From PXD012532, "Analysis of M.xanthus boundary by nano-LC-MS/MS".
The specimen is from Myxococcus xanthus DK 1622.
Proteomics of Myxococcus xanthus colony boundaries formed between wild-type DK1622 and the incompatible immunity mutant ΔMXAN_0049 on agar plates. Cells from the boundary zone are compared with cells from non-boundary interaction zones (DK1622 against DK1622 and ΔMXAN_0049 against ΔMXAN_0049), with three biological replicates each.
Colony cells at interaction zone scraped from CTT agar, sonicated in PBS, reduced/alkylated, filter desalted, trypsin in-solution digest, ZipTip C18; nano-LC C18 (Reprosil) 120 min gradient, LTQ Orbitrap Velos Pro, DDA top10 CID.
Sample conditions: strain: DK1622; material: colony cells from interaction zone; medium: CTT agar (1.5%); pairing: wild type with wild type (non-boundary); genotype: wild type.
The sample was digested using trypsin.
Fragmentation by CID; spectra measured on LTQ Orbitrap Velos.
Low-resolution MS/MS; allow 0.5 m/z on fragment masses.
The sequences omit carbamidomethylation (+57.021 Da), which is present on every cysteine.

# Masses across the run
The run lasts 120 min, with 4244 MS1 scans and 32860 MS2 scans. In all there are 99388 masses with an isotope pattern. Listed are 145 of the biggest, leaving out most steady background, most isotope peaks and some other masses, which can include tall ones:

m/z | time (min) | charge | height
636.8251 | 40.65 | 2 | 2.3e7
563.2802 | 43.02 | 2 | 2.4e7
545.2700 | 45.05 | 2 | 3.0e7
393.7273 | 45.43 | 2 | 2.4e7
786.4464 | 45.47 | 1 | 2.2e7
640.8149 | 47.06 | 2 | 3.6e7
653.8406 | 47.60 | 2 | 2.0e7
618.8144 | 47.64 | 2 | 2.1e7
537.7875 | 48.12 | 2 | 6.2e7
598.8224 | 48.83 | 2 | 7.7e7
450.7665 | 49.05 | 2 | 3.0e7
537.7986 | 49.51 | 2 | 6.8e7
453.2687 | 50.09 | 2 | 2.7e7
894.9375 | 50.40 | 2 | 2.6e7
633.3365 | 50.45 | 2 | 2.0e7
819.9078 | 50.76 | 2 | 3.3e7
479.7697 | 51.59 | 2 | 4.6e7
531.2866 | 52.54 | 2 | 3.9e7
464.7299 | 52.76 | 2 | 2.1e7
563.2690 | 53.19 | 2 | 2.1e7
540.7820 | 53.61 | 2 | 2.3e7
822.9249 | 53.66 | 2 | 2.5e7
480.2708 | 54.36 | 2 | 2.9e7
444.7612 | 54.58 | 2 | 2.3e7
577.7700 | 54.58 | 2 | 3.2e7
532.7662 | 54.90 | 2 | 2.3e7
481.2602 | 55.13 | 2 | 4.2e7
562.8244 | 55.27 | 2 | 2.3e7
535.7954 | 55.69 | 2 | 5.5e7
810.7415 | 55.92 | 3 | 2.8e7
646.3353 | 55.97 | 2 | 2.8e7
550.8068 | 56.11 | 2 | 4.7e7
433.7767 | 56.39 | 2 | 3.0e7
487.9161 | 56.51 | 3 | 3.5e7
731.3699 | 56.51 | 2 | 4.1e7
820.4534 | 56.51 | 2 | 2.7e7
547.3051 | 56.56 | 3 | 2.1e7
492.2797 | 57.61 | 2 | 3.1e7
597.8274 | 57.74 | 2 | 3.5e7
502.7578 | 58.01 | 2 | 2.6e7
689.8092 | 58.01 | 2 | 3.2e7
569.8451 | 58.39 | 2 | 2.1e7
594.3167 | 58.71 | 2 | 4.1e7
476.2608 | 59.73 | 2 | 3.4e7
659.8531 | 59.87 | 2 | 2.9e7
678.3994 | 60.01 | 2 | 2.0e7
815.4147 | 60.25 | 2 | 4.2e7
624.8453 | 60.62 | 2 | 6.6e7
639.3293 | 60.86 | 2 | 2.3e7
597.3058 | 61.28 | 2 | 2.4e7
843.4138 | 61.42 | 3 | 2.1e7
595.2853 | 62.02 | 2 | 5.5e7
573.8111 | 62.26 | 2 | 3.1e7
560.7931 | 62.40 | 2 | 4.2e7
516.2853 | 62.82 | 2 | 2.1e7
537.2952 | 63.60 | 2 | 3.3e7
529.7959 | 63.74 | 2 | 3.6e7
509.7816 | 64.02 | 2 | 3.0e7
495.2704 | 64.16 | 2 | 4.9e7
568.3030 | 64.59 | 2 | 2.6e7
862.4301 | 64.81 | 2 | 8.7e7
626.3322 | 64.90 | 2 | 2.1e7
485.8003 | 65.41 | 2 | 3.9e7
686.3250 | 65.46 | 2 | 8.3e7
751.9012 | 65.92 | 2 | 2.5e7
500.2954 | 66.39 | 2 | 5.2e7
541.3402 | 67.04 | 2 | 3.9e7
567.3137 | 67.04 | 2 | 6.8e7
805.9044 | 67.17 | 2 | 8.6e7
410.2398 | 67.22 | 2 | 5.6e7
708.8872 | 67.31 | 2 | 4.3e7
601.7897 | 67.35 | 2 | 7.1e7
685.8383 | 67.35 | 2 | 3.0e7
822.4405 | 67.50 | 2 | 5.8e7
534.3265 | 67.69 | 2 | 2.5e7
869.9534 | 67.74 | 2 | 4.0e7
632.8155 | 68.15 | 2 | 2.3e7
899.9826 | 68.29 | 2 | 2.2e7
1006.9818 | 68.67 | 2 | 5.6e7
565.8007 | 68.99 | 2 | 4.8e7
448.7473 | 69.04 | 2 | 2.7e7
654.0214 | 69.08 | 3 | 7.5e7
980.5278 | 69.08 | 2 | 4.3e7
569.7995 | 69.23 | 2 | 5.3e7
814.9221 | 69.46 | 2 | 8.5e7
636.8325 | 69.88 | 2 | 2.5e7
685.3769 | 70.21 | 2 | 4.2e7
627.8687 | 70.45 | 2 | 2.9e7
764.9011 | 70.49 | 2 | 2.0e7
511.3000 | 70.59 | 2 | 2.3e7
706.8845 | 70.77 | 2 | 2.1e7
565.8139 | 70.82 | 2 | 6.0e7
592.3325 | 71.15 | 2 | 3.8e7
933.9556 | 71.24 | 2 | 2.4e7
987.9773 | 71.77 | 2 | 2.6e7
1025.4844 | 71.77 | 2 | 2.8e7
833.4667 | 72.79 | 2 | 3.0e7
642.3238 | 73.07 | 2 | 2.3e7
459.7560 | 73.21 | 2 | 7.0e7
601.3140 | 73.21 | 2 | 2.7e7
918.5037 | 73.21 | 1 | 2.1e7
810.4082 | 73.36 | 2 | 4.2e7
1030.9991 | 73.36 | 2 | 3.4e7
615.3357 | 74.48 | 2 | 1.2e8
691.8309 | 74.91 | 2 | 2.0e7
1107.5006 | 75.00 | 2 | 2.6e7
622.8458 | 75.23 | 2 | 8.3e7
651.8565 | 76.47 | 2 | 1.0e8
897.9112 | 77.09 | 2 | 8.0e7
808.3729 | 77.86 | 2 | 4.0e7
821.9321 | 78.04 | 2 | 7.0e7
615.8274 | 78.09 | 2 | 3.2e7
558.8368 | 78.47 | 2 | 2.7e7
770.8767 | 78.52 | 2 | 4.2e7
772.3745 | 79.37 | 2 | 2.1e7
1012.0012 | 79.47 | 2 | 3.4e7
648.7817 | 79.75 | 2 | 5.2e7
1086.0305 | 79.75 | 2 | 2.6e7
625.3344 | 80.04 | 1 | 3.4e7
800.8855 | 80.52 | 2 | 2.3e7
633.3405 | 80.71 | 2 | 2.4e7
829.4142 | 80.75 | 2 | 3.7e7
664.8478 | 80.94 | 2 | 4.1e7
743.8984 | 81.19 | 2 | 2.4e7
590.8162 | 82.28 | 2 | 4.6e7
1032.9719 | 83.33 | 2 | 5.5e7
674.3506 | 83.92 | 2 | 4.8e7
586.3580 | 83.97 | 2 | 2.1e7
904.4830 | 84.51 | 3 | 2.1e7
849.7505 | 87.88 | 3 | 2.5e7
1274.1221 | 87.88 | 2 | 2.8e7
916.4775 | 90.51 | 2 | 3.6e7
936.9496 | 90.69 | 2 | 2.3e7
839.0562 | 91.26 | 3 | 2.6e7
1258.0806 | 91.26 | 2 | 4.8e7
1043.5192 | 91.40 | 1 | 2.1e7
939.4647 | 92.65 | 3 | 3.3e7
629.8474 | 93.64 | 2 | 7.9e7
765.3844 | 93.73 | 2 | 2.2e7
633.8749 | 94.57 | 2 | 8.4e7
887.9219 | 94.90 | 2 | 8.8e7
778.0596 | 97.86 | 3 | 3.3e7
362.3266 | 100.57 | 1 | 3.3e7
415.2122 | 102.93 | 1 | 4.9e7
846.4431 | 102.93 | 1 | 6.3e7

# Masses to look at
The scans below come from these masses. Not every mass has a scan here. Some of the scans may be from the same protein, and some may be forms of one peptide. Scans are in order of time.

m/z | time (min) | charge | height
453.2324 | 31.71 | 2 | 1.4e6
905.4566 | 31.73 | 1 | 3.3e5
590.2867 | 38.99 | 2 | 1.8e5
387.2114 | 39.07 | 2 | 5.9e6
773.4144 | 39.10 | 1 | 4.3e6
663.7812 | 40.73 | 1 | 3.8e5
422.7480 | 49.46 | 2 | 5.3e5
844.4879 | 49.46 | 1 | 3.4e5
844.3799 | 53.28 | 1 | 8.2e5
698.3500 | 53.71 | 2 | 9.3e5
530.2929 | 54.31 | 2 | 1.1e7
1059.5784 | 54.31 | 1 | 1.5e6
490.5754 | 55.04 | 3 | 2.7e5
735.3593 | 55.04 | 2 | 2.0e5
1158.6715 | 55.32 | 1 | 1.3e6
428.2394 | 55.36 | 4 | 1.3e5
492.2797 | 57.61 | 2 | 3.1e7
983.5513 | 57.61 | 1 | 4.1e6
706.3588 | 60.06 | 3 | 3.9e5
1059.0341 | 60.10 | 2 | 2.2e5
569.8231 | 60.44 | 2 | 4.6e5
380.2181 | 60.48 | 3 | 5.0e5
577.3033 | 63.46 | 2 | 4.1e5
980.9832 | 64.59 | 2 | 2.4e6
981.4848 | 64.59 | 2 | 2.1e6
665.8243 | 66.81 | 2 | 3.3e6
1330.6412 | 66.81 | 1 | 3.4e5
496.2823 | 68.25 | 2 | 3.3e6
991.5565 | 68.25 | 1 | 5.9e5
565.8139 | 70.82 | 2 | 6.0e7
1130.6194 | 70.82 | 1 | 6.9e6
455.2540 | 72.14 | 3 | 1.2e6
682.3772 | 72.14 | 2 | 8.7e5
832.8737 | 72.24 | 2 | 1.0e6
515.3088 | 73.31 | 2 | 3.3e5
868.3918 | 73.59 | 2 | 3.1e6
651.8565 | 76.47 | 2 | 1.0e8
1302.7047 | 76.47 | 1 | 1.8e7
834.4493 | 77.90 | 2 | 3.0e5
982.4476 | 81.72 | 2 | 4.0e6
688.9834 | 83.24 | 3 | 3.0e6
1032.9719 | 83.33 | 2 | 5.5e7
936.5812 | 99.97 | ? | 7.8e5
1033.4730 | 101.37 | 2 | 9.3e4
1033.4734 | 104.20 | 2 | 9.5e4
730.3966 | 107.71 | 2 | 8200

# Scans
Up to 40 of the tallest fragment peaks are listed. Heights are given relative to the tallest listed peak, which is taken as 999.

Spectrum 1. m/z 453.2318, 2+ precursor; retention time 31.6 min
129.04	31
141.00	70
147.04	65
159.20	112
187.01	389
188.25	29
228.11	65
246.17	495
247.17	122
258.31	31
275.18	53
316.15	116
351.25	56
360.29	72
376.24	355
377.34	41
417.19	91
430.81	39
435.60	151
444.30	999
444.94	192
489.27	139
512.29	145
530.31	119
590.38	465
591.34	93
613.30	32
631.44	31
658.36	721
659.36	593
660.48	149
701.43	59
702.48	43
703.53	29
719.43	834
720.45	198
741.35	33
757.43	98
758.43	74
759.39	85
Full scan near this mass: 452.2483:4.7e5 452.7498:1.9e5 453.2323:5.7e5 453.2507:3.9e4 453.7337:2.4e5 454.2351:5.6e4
Best candidate: GEETLTQK
Est. probability: 99%
Fragment matches:
129.04,y1-H2O
147.04,y1
159.20,a2
187.01,b2
258.31,y2-NH3
275.18,y2
316.15,b3
351.25,y6-H2O^2
360.29,y6^2
376.24,y3
377.34,y3 13C
417.19,b4
444.30,parent-H2O^2
489.27,y4
512.29,b5-H2O
530.31,b5
590.38,y5
591.34,y5 13C
613.30,b6-H2O
631.44,b6
701.43,y6-H2O
719.43,y6
720.45,y6 13C
741.35,b7-H2O
759.39,b7

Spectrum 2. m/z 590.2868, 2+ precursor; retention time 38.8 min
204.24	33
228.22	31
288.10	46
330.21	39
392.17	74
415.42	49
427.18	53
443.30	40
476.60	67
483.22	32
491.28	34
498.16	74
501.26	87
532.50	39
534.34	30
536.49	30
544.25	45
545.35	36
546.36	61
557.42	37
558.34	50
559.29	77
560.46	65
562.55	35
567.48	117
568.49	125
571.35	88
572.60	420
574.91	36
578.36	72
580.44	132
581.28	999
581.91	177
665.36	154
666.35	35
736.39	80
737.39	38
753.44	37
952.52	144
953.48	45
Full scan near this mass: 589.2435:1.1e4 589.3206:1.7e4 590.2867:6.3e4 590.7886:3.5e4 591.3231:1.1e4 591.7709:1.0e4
Best candidate: QVSEASSVGMGK
Est. probability: 99%
Fragment matches:
204.24,y2
228.22,b2
392.17,y4
427.18,b4-NH3
491.28,y5
498.16,b5-NH3
578.36,y6
581.28,parent-H2O^2
665.36,y7
666.35,y7 13C
736.39,y8
737.39,y8 13C
952.52,y10
953.48,y10 13C

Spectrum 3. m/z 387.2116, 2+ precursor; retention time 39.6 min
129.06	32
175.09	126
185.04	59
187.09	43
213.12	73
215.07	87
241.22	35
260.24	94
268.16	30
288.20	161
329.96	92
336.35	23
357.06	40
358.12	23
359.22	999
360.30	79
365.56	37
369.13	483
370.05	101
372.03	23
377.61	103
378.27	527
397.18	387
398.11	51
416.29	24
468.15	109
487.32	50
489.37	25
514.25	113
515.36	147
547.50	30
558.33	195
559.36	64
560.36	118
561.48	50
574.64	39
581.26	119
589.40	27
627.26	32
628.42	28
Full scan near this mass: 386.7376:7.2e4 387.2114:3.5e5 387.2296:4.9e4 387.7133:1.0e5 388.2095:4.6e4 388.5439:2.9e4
Best candidate: EEGVALR
Est. probability: 95%
Fragment matches:
175.09,y1
241.22,b2-H2O
288.20,y2 or a3
359.22,y3
360.30,y3 13C
378.27,parent-H2O^2
397.18,b4-H2O
398.11,b4-H2O 13C
468.15,b5-H2O
515.36,y5
581.26,b6-H2O
627.26,y6-NH3

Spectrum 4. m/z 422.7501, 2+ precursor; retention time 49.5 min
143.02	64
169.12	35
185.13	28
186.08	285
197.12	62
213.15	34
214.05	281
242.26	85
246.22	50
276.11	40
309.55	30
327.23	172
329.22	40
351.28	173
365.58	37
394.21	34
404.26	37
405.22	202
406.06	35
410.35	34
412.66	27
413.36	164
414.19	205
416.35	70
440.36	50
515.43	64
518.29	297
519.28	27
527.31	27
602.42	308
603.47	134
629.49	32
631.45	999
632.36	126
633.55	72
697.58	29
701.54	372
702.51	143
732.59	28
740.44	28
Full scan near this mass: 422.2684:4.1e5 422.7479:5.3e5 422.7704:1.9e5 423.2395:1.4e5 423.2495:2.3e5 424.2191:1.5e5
Best candidate: NVLLETR
Est. probability: 99%
Fragment matches:
186.08,a2
197.12,b2-NH3
214.05,b2
276.11,y2
327.23,b3
405.22,y3
406.06,y3 13C
440.36,b4
518.29,y4
519.28,y4 13C
631.45,y5
632.36,y5 13C

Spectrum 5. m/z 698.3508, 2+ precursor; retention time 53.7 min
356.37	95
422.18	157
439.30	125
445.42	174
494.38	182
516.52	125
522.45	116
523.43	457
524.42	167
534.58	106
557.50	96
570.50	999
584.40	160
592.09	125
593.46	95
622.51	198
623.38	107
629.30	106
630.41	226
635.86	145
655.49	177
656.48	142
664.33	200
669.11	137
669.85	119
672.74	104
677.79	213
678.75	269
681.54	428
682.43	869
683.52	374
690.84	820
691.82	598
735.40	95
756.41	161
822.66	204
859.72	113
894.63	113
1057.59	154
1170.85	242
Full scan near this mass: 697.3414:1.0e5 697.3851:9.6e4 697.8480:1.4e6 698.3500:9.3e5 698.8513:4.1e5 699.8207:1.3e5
Best candidate: unknown

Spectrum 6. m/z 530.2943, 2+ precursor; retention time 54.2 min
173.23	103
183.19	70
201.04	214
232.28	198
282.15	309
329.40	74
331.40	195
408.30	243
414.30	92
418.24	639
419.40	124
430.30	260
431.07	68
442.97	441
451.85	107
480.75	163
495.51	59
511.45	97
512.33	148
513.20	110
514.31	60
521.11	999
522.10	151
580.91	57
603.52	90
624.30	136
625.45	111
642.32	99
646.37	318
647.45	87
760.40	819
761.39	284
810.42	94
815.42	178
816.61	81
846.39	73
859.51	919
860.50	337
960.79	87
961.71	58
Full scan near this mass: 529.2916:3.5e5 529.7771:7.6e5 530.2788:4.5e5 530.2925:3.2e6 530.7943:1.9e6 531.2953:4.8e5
Best candidate: VTVNDLSVGR
Est. probability: 99%
Fragment matches:
173.23,a2
183.19,b2-H2O
201.04,b2
232.28,y2
282.15,b3-H2O
331.40,y3
414.30,b4
418.24,y4
419.40,y4 13C
430.30,y8^2
480.75,y9^2
512.33,b5-NH3
521.11,parent-H2O^2
624.30,b6-H2O
642.32,b6
646.37,y6
647.45,y6 13C
760.40,y7
761.39,y7 13C
810.42,b8-H2O
859.51,y8
860.50,y8 13C

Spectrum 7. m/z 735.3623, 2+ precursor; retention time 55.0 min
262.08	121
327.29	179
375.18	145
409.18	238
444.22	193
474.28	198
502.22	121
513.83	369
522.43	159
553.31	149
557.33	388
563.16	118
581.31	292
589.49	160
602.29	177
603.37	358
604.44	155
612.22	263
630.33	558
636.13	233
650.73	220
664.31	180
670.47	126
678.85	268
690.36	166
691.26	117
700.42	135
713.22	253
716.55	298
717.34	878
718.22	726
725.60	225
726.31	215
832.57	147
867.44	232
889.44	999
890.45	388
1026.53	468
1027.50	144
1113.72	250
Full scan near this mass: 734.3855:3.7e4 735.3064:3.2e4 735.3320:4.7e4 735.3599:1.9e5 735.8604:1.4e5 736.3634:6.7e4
Best candidate: LGWSHGNDEVISR
Est. probability: 99%
Fragment matches:
262.08,y2
375.18,y3
444.22,b4
474.28,y4
513.83,y9^2
553.31,a5
557.33,y10^2
581.31,b5
603.37,y5
604.44,y5 13C
678.85,y12^2
700.42,y6-H2O
726.31,parent-H2O^2
832.57,y7
867.44,b8
889.44,y8
890.45,y8 13C
1026.53,y9
1027.50,y9 13C

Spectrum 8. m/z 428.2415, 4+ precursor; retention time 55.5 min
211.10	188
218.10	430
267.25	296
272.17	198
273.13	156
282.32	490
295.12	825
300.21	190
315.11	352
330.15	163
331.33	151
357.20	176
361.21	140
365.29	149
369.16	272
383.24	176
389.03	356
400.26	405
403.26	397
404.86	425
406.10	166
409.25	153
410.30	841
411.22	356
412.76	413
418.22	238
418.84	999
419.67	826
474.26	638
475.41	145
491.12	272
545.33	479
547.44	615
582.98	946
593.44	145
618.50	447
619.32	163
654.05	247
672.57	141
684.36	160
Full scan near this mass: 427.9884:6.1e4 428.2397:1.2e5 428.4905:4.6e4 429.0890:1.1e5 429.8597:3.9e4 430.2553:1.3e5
Best candidate: KAAPQLTVIEGGAADIR
Est. probability: 45%
Fragment matches:
330.15,y7^2
403.26,y3
474.26,y4
475.41,y4 13C
545.33,y5

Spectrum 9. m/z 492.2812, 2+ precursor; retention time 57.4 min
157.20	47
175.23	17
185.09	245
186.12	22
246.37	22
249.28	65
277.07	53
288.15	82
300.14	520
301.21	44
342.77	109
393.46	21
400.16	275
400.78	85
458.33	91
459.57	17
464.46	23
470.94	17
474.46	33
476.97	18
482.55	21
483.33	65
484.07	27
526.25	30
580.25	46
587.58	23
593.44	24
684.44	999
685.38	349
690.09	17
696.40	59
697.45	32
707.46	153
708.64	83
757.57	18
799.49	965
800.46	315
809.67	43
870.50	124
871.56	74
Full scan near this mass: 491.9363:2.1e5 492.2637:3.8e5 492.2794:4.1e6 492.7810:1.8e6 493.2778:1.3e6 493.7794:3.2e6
Best candidate: IADPEGIIR
Est. probability: 99%
Fragment matches:
175.23,y1
185.09,b2
288.15,y2
300.14,b3
342.77,y6^2
400.16,y7^2
458.33,y4
483.33,parent-H2O^2
526.25,b5
684.44,y6
685.38,y6 13C
696.40,b7
697.45,b7 13C
799.49,y7
800.46,y7 13C
870.50,y8
871.56,y8 13C

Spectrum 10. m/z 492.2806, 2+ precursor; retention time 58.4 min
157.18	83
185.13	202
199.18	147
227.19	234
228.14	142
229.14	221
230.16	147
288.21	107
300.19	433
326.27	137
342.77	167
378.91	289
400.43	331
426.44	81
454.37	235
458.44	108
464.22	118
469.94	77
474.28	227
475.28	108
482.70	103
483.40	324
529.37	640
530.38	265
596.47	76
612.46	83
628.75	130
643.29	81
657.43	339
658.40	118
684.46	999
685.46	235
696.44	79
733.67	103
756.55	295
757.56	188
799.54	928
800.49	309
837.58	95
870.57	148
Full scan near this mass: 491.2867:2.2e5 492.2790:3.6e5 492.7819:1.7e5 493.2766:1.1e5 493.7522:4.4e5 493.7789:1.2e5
Same precursor as scan 9. The peaks in common include that scan's b7, y2, y4, y6, y6^2, y7, y7^2 and y8.
Best candidate: IADPEGIIR
Est. probability: 99%
Fragment matches:
157.18,a2 or y1-H2O
185.13,b2
288.21,y2
300.19,b3
342.77,y6^2
400.43,y7^2
458.44,y4
483.40,parent-H2O^2
684.46,y6
685.46,y6 13C
696.44,b7
799.54,y7
800.49,y7 13C
870.57,y8

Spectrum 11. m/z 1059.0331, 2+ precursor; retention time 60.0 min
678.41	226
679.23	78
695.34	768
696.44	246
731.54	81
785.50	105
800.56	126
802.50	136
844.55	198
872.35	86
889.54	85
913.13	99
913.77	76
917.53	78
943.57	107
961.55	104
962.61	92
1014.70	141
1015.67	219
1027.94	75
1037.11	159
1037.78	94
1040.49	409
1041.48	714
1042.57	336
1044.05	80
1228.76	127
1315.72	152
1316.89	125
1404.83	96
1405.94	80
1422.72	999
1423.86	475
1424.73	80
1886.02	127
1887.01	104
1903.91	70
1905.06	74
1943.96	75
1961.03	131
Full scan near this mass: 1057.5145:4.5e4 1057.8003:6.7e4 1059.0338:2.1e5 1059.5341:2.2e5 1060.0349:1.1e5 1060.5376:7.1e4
Best candidate: RGPPTADSYVALSPGTSVEGR
Est. probability: 90%
Fragment matches:
678.41,b7-NH3
679.23,b7-NH3 13C
695.34,b7
696.44,b7 13C
785.50,y8-NH3
802.50,y8
889.54,y9
917.53,a9
943.57,b19^2 or y19-H2O^2
1228.76,b12
1315.72,b13
1316.89,b13 13C
1404.83,y14-H2O
1405.94,y14-H2O 13C
1422.72,y14
1423.86,y14 13C
1886.02,b19
1903.91,y19
1905.06,y19 13C
1943.96,y20-NH3
1961.03,y20

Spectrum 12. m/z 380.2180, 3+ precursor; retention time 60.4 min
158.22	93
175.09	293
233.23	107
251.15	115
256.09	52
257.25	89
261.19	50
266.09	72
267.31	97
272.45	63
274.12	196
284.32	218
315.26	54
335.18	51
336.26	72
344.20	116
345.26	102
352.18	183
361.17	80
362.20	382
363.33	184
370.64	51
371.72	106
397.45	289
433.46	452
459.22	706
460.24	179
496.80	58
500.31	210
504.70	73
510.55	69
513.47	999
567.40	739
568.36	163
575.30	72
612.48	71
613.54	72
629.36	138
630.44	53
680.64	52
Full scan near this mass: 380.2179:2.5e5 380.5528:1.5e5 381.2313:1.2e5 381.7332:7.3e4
Best candidate: LCNALGILHK
Est. probability: 99%
Fragment matches:
274.12,b2
284.32,y5^2 or y2
315.26,b6^2
371.72,b7^2
433.46,y8^2
459.22,b4
460.24,b4 13C
496.80,b9^2
513.47,y9^2
567.40,y5
568.36,y5 13C
629.36,b6
630.44,b6 13C

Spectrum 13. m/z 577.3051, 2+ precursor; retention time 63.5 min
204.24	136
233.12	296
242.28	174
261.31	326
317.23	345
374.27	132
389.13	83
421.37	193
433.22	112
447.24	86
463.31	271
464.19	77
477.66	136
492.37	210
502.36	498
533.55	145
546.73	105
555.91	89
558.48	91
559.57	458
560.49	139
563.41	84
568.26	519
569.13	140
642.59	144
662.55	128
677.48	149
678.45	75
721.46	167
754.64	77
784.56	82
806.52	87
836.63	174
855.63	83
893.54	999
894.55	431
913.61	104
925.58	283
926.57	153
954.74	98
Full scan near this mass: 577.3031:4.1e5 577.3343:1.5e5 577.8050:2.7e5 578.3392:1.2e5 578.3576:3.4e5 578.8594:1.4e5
Best candidate: FLSENAAFVR
Est. probability: 99%
Fragment matches:
261.31,b2
421.37,y3
447.24,y8^2
492.37,y4
563.41,y5
568.26,parent-H2O^2
662.55,b6
677.48,y6
678.45,y6 13C
806.52,y7
893.54,y8
894.55,y8 13C

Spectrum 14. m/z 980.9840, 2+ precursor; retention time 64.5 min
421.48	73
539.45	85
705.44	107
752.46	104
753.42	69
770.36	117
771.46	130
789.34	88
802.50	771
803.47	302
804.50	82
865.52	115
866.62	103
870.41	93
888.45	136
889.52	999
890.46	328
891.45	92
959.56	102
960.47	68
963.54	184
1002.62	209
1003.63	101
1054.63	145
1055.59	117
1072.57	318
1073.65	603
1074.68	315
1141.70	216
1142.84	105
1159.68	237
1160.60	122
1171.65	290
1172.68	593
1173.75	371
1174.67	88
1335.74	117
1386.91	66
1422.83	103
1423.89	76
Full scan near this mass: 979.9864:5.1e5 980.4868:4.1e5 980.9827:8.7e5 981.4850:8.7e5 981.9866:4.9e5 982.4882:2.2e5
Against scan 11, the neutral mass is about 156.10 Da lighter. Shared peaks include scan 11's y8, y9 and y14. Moved by the same mass: that scan's b7 to 539.45 (b6 here), b12 to 1072.57 (b11 here), b13 to 1159.68 (b12 here).
Best candidate: GPPTADSYVALSPGTSVEGR
Est. probability: 90%
Fragment matches:
539.45,b6
705.44,y7
771.46,b8-H2O
789.34,b8
802.50,y8
803.47,y8 13C
870.41,b9-H2O
888.45,b9
889.52,y9
890.46,y9 13C
959.56,b10
960.47,b10 13C
1002.62,y10
1003.63,y10 13C
1054.63,b11-H2O
1072.57,b11
1073.65,y11
1074.68,y11 13C
1141.70,b12-H2O
1142.84,b12-H2O 13C
1159.68,b12
1160.60,b12 13C
1172.68,y12
1173.75,y12 13C
1335.74,y13
1386.91,a15
1422.83,y14
1423.89,y14 13C

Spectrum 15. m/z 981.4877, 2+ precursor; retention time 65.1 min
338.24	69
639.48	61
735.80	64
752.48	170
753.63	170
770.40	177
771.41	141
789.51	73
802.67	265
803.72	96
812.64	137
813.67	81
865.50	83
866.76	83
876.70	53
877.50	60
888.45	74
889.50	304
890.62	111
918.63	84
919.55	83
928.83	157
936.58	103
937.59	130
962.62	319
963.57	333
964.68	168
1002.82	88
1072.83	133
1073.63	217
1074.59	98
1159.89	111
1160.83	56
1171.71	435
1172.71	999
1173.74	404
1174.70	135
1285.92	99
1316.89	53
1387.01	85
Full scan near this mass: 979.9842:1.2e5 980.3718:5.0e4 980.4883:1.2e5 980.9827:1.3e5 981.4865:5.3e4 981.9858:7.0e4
Best candidate: GPPTADSYVALSPGTSVEGR as its M+1 isotope
Est. probability: 90%
Fragment matches:
789.51,b8
802.67,y8
803.72,y8 13C
888.45,b9
889.50,y9
890.62,y9 13C
1002.82,y10
1072.83,b11
1073.63,y11
1074.59,y11 13C
1159.89,b12
1160.83,b12 13C
1172.71,y12
1173.74,y12 13C
1285.92,a14
1387.01,a15

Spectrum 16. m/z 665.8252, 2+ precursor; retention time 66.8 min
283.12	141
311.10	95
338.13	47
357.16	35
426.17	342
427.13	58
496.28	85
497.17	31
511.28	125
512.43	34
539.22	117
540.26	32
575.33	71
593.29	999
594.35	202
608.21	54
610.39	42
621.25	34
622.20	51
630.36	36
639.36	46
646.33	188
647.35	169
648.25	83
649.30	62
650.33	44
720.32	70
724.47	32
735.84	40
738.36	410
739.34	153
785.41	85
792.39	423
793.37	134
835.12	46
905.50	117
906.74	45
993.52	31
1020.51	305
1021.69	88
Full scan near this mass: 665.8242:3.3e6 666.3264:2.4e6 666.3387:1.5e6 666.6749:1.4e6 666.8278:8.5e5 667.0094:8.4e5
Best candidate: FYDLQAPGTYR
Est. probability: 99%
Fragment matches:
283.12,a2
311.10,b2
338.13,y2
426.17,b3
427.13,b3 13C
496.28,y4
497.17,y4 13C
511.28,a4
539.22,b4
540.26,b4 13C
575.33,y5-H2O
593.29,y5
594.35,y5 13C
639.36,a5
646.33,y6-H2O
720.32,b6-H2O
738.36,b6
739.34,b6 13C
792.39,y7
793.37,y7 13C
905.50,y8
993.52,b9
1020.51,y9
1021.69,y9 13C

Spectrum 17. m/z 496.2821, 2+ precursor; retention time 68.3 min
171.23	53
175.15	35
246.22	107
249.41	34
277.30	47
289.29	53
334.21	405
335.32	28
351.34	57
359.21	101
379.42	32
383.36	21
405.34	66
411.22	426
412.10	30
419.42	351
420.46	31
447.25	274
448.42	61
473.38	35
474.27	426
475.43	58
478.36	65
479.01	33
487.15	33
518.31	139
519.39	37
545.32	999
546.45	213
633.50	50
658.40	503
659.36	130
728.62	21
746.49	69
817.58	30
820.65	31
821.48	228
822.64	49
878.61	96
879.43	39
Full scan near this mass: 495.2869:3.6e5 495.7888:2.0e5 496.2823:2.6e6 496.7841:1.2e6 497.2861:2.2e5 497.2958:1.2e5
Best candidate: LGYLADIAR
Est. probability: 99%
Fragment matches:
171.23,b2
175.15,y1
246.22,y2
334.21,b3
359.21,y3
411.22,y7^2
447.25,b4
448.42,b4 13C
474.27,y4
475.43,y4 13C
518.31,b5
519.39,b5 13C
545.32,y5
546.45,y5 13C
658.40,y6
659.36,y6 13C
746.49,b7
817.58,b8
821.48,y7
822.64,y7 13C
878.61,y8
879.43,y8 13C

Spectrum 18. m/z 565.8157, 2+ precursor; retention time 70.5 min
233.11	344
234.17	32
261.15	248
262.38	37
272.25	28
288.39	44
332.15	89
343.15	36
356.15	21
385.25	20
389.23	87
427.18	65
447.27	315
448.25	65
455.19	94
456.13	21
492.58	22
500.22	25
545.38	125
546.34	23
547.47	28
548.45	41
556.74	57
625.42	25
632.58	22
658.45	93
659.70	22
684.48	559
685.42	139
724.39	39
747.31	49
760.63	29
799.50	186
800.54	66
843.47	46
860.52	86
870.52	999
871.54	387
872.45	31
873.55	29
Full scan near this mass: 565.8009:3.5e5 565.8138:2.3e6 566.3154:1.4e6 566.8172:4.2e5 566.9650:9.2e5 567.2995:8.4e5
Relative to scan 9, this peptide measures about 147.07 Da heavier. The peaks in common include that scan's y2, y6, y7 and y8. Moved by the same mass: scan 9's b2 to 332.15 (b3 here), b3 to 447.27 (b4 here), b7 to 843.47 (b8 here).
Best candidate: FIADPEGIIR
Est. probability: 99%
Fragment matches:
233.11,a2
261.15,b2
288.39,y2
332.15,b3
447.27,b4
448.25,b4 13C
684.48,y6
685.42,y6 13C
799.50,y7
800.54,y7 13C
843.47,b8
870.52,y8
871.54,y8 13C

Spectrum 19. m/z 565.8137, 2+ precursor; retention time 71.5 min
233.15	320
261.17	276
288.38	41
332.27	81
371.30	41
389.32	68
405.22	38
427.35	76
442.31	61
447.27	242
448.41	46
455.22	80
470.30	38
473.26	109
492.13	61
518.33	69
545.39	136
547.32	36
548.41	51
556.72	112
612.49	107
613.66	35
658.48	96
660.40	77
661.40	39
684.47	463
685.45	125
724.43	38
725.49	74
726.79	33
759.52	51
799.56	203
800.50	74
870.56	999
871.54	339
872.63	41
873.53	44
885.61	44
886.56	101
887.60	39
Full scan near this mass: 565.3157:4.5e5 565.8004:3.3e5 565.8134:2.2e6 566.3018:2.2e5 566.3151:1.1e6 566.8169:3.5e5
Same precursor as scan 18. The peaks in common include that scan's b2, b3, b4, y2, y6, y7 and y8.
Best candidate: FIADPEGIIR
Est. probability: 99%
Fragment matches:
233.15,a2
261.17,b2
288.38,y2
332.27,b3
447.27,b4
448.41,b4 13C
556.72,parent-H2O^2
684.47,y6
685.45,y6 13C
799.56,y7
800.50,y7 13C
870.56,y8
871.54,y8 13C

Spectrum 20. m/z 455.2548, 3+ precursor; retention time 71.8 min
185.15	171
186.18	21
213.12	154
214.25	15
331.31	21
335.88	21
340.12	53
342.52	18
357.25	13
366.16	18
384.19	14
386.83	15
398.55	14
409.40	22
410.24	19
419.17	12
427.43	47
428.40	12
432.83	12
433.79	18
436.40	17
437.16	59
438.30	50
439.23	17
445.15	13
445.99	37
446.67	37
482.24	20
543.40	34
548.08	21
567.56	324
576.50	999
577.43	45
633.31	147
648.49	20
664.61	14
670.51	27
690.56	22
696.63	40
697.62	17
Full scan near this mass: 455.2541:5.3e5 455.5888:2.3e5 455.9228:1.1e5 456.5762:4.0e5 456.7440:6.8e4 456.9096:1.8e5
Best candidate: VLGWHTPLEGVR
Est. probability: 90%
Fragment matches:
185.15,a2
213.12,b2
331.31,y3
335.88,y6^2
548.08,y9^2
567.56,y10-H2O^2
576.50,y10^2
633.31,y11^2
670.51,y6

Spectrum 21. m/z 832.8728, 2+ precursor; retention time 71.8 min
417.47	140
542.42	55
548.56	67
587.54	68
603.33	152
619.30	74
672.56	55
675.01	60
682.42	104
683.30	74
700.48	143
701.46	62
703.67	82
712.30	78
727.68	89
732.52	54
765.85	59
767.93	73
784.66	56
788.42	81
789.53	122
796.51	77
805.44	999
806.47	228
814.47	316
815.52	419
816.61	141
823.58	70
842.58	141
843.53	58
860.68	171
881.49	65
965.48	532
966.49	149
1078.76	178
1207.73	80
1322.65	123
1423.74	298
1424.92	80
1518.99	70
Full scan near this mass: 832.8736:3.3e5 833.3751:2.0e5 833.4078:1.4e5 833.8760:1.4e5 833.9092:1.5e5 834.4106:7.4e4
Best candidate: LQTDELCPCNWTK
Est. probability: 99%
Fragment matches:
548.56,y4
587.54,b5
672.56,a6
682.42,b6-H2O
700.48,b6
701.46,b6 13C
703.67,y11-H2O^2
712.30,y11^2
788.42,y6-NH3
805.44,y6
806.47,y6 13C
842.58,b7-H2O
860.68,b7
965.48,y7
966.49,y7 13C
1078.76,y8
1207.73,y9
1322.65,y10
1423.74,y11
1424.92,y11 13C

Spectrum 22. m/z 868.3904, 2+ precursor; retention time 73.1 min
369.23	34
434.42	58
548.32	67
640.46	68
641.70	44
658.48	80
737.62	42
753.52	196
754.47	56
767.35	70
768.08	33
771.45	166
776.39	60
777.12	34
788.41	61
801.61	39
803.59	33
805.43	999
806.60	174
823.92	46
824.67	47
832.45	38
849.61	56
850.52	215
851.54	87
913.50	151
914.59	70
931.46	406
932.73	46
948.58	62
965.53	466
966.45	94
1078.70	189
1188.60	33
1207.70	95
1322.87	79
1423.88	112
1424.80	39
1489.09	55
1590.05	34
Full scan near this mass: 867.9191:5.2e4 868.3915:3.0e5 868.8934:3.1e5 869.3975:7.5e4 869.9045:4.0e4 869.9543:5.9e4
Against scan 21, this peptide measures about 71.04 Da heavier. Shared peaks include that scan's y4, y6, y7, y8, y9, y10 and y11. Shifted by that mass: scan 21's b5 to 658.48 (b6 here), b6 to 771.45 (b7 here), b7 to 931.46 (b8 here).
Best candidate: ALQTDELCPCNWTK
Est. probability: 99%
Fragment matches:
434.42,y3
548.32,y4
640.46,b6-H2O
658.48,b6
753.52,b7-H2O
771.45,b7
776.39,y12^2
788.41,y6-NH3
805.43,y6
806.60,y6 13C
913.50,b8-H2O
931.46,b8
948.58,y7-NH3
965.53,y7
966.45,y7 13C
1078.70,y8
1188.60,b10
1207.70,y9
1322.87,y10
1423.88,y11
1424.80,y11 13C
1590.05,b13

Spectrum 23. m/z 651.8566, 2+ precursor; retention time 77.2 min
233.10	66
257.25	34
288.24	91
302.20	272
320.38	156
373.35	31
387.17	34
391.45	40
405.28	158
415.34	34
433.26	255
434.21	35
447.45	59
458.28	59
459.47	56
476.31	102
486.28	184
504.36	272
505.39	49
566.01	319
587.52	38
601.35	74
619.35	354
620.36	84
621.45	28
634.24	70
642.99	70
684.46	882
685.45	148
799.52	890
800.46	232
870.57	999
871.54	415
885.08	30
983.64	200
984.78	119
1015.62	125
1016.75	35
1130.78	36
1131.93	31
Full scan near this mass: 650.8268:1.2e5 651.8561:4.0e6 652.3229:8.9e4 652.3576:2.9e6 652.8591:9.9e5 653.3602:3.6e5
Relative to scan 18, this peptide measures about 172.08 Da heavier. Recurring here: that scan's y2, y6, y7 and y8. Shifted by that mass: that scan's b2 to 433.26 (b4 here), b3 to 504.36 (b5 here), b4 to 619.35 (b6 here), b8 to 1015.62 (b10 here).
Best candidate: ATFIADPEGIIR
Est. probability: 99%
Fragment matches:
288.24,y2
302.20,b3-H2O
320.38,b3
391.45,y7-H2O^2
405.28,a4
415.34,b4-H2O
433.26,b4
434.21,b4 13C
458.28,y4
476.31,a5
486.28,b5-H2O
504.36,b5
505.39,b5 13C
566.01,y10^2
587.52,y5
601.35,b6-H2O
619.35,b6
620.36,b6 13C
642.99,parent-H2O^2
684.46,y6
685.45,y6 13C
799.52,y7
800.46,y7 13C
870.57,y8
871.54,y8 13C
983.64,y9
984.78,y9 13C
1015.62,b10
1016.75,b10 13C
1130.78,y10
1131.93,y10 13C

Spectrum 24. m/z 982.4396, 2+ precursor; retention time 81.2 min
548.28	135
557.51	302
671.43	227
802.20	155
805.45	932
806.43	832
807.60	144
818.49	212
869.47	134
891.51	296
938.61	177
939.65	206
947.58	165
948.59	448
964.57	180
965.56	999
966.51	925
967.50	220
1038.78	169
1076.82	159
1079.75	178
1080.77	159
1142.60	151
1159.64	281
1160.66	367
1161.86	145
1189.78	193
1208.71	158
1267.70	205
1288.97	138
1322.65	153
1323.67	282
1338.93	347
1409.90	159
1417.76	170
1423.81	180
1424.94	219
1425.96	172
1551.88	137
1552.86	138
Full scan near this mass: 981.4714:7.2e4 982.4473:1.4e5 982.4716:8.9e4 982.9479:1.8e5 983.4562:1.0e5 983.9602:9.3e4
Compared with scan 22, the neutral mass is about 228.10 Da heavier. Recurring here: that scan's y4, y6, y7, y10 and y11. Shifted by that mass: scan 22's b8 to 1159.64 (b10 here).
Best candidate: LDALQTDELCPCNWTK
Est. probability: 85%
Fragment matches:
548.28,y4
805.45,y6
869.47,b8-NH3
947.58,y7-H2O
965.56,y7
1142.60,b10-NH3
1159.64,b10
1322.65,y10
1423.81,y11
1551.88,y12
1552.86,y12 13C

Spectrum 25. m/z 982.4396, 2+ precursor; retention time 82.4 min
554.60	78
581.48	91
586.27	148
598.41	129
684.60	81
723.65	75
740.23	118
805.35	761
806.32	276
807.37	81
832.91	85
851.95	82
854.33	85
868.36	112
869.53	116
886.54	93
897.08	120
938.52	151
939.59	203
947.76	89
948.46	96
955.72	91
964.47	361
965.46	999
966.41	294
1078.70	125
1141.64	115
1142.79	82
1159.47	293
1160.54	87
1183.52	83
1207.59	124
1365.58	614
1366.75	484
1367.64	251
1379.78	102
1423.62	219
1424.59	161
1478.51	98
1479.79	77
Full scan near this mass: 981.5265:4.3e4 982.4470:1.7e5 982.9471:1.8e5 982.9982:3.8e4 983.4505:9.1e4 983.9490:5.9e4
The same precursor as scan 24. Recurring here: that scan's b10, y6, y7 and y11.
Best candidate: LDALQTDELCPCNWTK
Est. probability: 90%
Fragment matches:
805.35,y6
806.32,y6 13C
832.91,y13^2
868.36,b8-H2O or y14^2
886.54,b8
948.46,y7-NH3
965.46,y7
966.41,y7 13C
1141.64,b10-H2O
1142.79,b10-H2O 13C
1159.47,b10
1160.54,b10 13C
1207.59,y9
1423.62,y11
1424.59,y11 13C

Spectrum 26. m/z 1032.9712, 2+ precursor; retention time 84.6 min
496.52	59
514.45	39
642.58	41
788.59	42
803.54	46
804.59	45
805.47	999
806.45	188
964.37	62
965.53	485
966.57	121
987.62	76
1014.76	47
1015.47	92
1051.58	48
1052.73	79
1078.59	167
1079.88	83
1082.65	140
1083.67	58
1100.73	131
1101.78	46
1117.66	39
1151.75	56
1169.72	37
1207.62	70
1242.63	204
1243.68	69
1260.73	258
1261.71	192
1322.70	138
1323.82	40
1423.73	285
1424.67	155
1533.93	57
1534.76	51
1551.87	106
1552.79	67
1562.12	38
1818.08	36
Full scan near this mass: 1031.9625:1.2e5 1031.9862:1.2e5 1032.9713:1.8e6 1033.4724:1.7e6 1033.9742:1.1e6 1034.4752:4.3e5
Relative to scan 24, this peptide measures about 101.06 Da heavier. The peaks in common include that scan's y6, y7, y10, y11 and y12. Moved by the same mass: that scan's b10 to 1260.73 (b11 here).
Best candidate: TLDALQTDELCPCNWTK
Est. probability: 99%
Fragment matches:
496.52,b5-H2O
514.45,b5
642.58,b6
788.59,y6-NH3
805.47,y6
806.45,y6 13C
965.53,y7
966.57,y7 13C
987.62,b9
1078.59,y8
1082.65,b10-H2O
1100.73,b10
1101.78,b10 13C
1207.62,y9
1242.63,b11-H2O
1260.73,b11
1261.71,b11 13C
1322.70,y10
1323.82,y10 13C
1423.73,y11
1424.67,y11 13C
1551.87,y12
1552.79,y12 13C
1818.08,b15

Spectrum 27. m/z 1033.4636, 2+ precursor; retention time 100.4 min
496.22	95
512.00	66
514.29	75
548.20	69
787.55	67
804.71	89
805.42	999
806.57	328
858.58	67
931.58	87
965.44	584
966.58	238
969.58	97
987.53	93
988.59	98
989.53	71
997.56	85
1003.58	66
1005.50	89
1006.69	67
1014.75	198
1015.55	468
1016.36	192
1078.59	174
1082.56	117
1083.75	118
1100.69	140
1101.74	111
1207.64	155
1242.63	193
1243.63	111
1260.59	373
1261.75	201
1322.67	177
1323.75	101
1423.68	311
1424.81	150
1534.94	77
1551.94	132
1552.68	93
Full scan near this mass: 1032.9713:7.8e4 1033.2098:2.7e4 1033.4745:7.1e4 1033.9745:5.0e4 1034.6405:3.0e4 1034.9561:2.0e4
Best candidate: TLDALQTDELCPCNWTK as its M+1 isotope
Est. probability: 90%
Fragment matches:
514.29,b5
548.20,y4
787.55,y6-H2O
805.42,y6
806.57,y6 13C
858.58,b8
965.44,y7
966.58,y7 13C
969.58,b9-H2O
987.53,b9
1078.59,y8
1082.56,b10-H2O
1100.69,b10
1101.74,b10 13C
1207.64,y9
1242.63,b11-H2O
1260.59,b11
1261.75,b11 13C
1322.67,y10
1323.75,y10 13C
1423.68,y11
1424.81,y11 13C
1551.94,y12

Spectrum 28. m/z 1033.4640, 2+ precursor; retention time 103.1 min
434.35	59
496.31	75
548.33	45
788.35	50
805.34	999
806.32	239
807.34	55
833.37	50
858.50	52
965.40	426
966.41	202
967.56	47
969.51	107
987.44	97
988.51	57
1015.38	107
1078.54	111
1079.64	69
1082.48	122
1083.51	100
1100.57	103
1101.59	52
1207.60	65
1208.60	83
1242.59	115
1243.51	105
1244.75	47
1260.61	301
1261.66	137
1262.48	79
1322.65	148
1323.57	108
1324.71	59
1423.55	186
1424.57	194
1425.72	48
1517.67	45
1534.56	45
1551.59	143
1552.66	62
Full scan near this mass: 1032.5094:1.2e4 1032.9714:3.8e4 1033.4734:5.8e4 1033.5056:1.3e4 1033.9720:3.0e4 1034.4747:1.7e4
Best candidate: TLDALQTDELCPCNWTK as its M+1 isotope
Est. probability: 80%
Also possible: TLDALQTDELCPCN[Deamidated]WTK, probability 5%
Fragment matches, assuming the first:
434.35,y3
496.31,b5-H2O
548.33,y4
788.35,y6-NH3
805.34,y6
806.32,y6 13C
833.37,y13^2
858.50,b8
965.40,y7
966.41,y7 13C
969.51,b9-H2O
987.44,b9
988.51,b9 13C
1078.54,y8
1079.64,y8 13C
1082.48,b10-H2O
1100.57,b10
1101.59,b10 13C
1207.60,y9
1242.59,b11-H2O
1243.51,b11-H2O 13C
1260.61,b11
1261.66,b11 13C
1322.65,y10
1323.57,y10 13C
1423.55,y11
1424.57,y11 13C
1517.67,b13
1534.56,y12-NH3
1551.59,y12
1552.66,y12 13C

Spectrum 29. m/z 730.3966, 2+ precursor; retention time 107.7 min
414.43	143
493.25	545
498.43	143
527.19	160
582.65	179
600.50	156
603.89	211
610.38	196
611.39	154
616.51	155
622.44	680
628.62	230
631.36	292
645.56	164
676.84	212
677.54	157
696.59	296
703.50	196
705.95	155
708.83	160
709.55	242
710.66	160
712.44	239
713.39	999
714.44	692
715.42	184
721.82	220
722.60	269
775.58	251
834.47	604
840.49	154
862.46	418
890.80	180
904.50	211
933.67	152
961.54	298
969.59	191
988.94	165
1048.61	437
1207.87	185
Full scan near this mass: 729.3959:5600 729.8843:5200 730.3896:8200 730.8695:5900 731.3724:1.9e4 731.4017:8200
Best candidate: none found

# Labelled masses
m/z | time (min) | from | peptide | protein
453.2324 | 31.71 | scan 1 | GEETLTQK | ahpC
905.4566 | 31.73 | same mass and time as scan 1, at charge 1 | GEETLTQK | ahpC
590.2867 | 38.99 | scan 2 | QVSEASSVGMGK | gltX
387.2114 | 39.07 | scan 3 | EEGVALR | ahpC
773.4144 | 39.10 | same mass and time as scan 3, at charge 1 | EEGVALR | ahpC
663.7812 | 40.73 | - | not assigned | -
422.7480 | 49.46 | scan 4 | NVLLETR | atpH
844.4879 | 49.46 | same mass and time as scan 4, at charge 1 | NVLLETR | atpH
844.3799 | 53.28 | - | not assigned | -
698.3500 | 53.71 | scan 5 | not assigned | -
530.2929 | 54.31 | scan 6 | VTVNDLSVGR | ahpC
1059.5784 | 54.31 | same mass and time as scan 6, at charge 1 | VTVNDLSVGR | ahpC
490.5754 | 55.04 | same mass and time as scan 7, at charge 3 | LGWSHGNDEVISR | gltX
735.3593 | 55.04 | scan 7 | LGWSHGNDEVISR | gltX
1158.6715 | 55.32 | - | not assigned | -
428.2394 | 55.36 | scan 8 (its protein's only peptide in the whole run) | KAAPQLTVIEGGAADIR (only a guess) | Uncharacterized protein (A0A7Y4ID91), if the peptide is right (rests on one peptide)
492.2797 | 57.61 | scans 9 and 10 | IADPEGIIR | ahpC
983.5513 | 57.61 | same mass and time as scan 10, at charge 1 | IADPEGIIR | ahpC
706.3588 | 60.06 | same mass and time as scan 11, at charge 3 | RGPPTADSYVALSPGTSVEGR | Extracellular protease domain protein (Q1CY62)
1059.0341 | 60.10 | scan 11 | RGPPTADSYVALSPGTSVEGR | Extracellular protease domain protein (Q1CY62)
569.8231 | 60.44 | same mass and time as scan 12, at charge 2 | LCNALGILHK | ahpC
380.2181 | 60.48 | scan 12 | LCNALGILHK | ahpC
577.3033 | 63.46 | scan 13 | FLSENAAFVR | pccA
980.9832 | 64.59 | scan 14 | GPPTADSYVALSPGTSVEGR | Extracellular protease domain protein (Q1CY62)
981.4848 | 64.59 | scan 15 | GPPTADSYVALSPGTSVEGR as its M+1 isotope | Extracellular protease domain protein (Q1CY62)
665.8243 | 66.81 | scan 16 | FYDLQAPGTYR | Extracellular protease domain protein (Q1CY62)
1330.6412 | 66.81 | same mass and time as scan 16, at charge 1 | FYDLQAPGTYR | Extracellular protease domain protein (Q1CY62)
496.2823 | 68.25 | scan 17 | LGYLADIAR | atpH
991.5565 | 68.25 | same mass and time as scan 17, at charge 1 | LGYLADIAR | atpH
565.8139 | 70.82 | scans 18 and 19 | FIADPEGIIR | ahpC
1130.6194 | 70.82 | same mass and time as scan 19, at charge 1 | FIADPEGIIR | ahpC
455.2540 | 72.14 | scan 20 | VLGWHTPLEGVR | Extracellular protease domain protein (Q1CY62)
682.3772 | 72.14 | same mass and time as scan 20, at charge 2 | VLGWHTPLEGVR | Extracellular protease domain protein (Q1CY62)
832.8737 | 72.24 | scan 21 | LQTDELCPCNWTK | ahpC
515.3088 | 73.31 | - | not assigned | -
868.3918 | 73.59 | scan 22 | ALQTDELCPCNWTK | ahpC
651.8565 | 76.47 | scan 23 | ATFIADPEGIIR | ahpC
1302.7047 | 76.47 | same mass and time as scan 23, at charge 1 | ATFIADPEGIIR | ahpC
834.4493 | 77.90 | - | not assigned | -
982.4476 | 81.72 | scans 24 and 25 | LDALQTDELCPCNWTK | ahpC
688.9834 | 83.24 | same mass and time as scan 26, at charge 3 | TLDALQTDELCPCNWTK | ahpC
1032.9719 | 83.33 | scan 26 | TLDALQTDELCPCNWTK | ahpC
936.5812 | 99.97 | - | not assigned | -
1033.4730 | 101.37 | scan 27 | TLDALQTDELCPCNWTK as its M+1 isotope | ahpC
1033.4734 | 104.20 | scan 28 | TLDALQTDELCPCNWTK as its M+1 isotope (modification uncertain) | ahpC
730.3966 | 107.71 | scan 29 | not assigned | -

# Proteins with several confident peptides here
- Scans 1, 3, 6, 9, 10, 12, 18, 19, 21, 22, 23, 24, 25, 26, 27 and 28: 11 peptides of Alkyl hydroperoxide reductase C (ahpC, Q1DC07). These scans cover residues 108-136, 138-147 and 155-179 of its 184 residues.
- Scans 2 and 7: 2 peptides of Glutamate--tRNA ligase (gltX, Q1D8Y1). These scans cover residues 281-293 and 427-438 of its 479 residues.
- Scans 4 and 17: 2 peptides of ATP synthase subunit delta (atpH, Q1CWT4). These scans cover residues 90-98 and 140-146 of its 182 residues.
- Scans 11, 14, 15, 16 and 20: 4 peptides of Extracellular protease domain protein (MXAN_6539, Q1CY62). These scans cover residues 78-89, 111-131 and 137-147 of its 187 residues.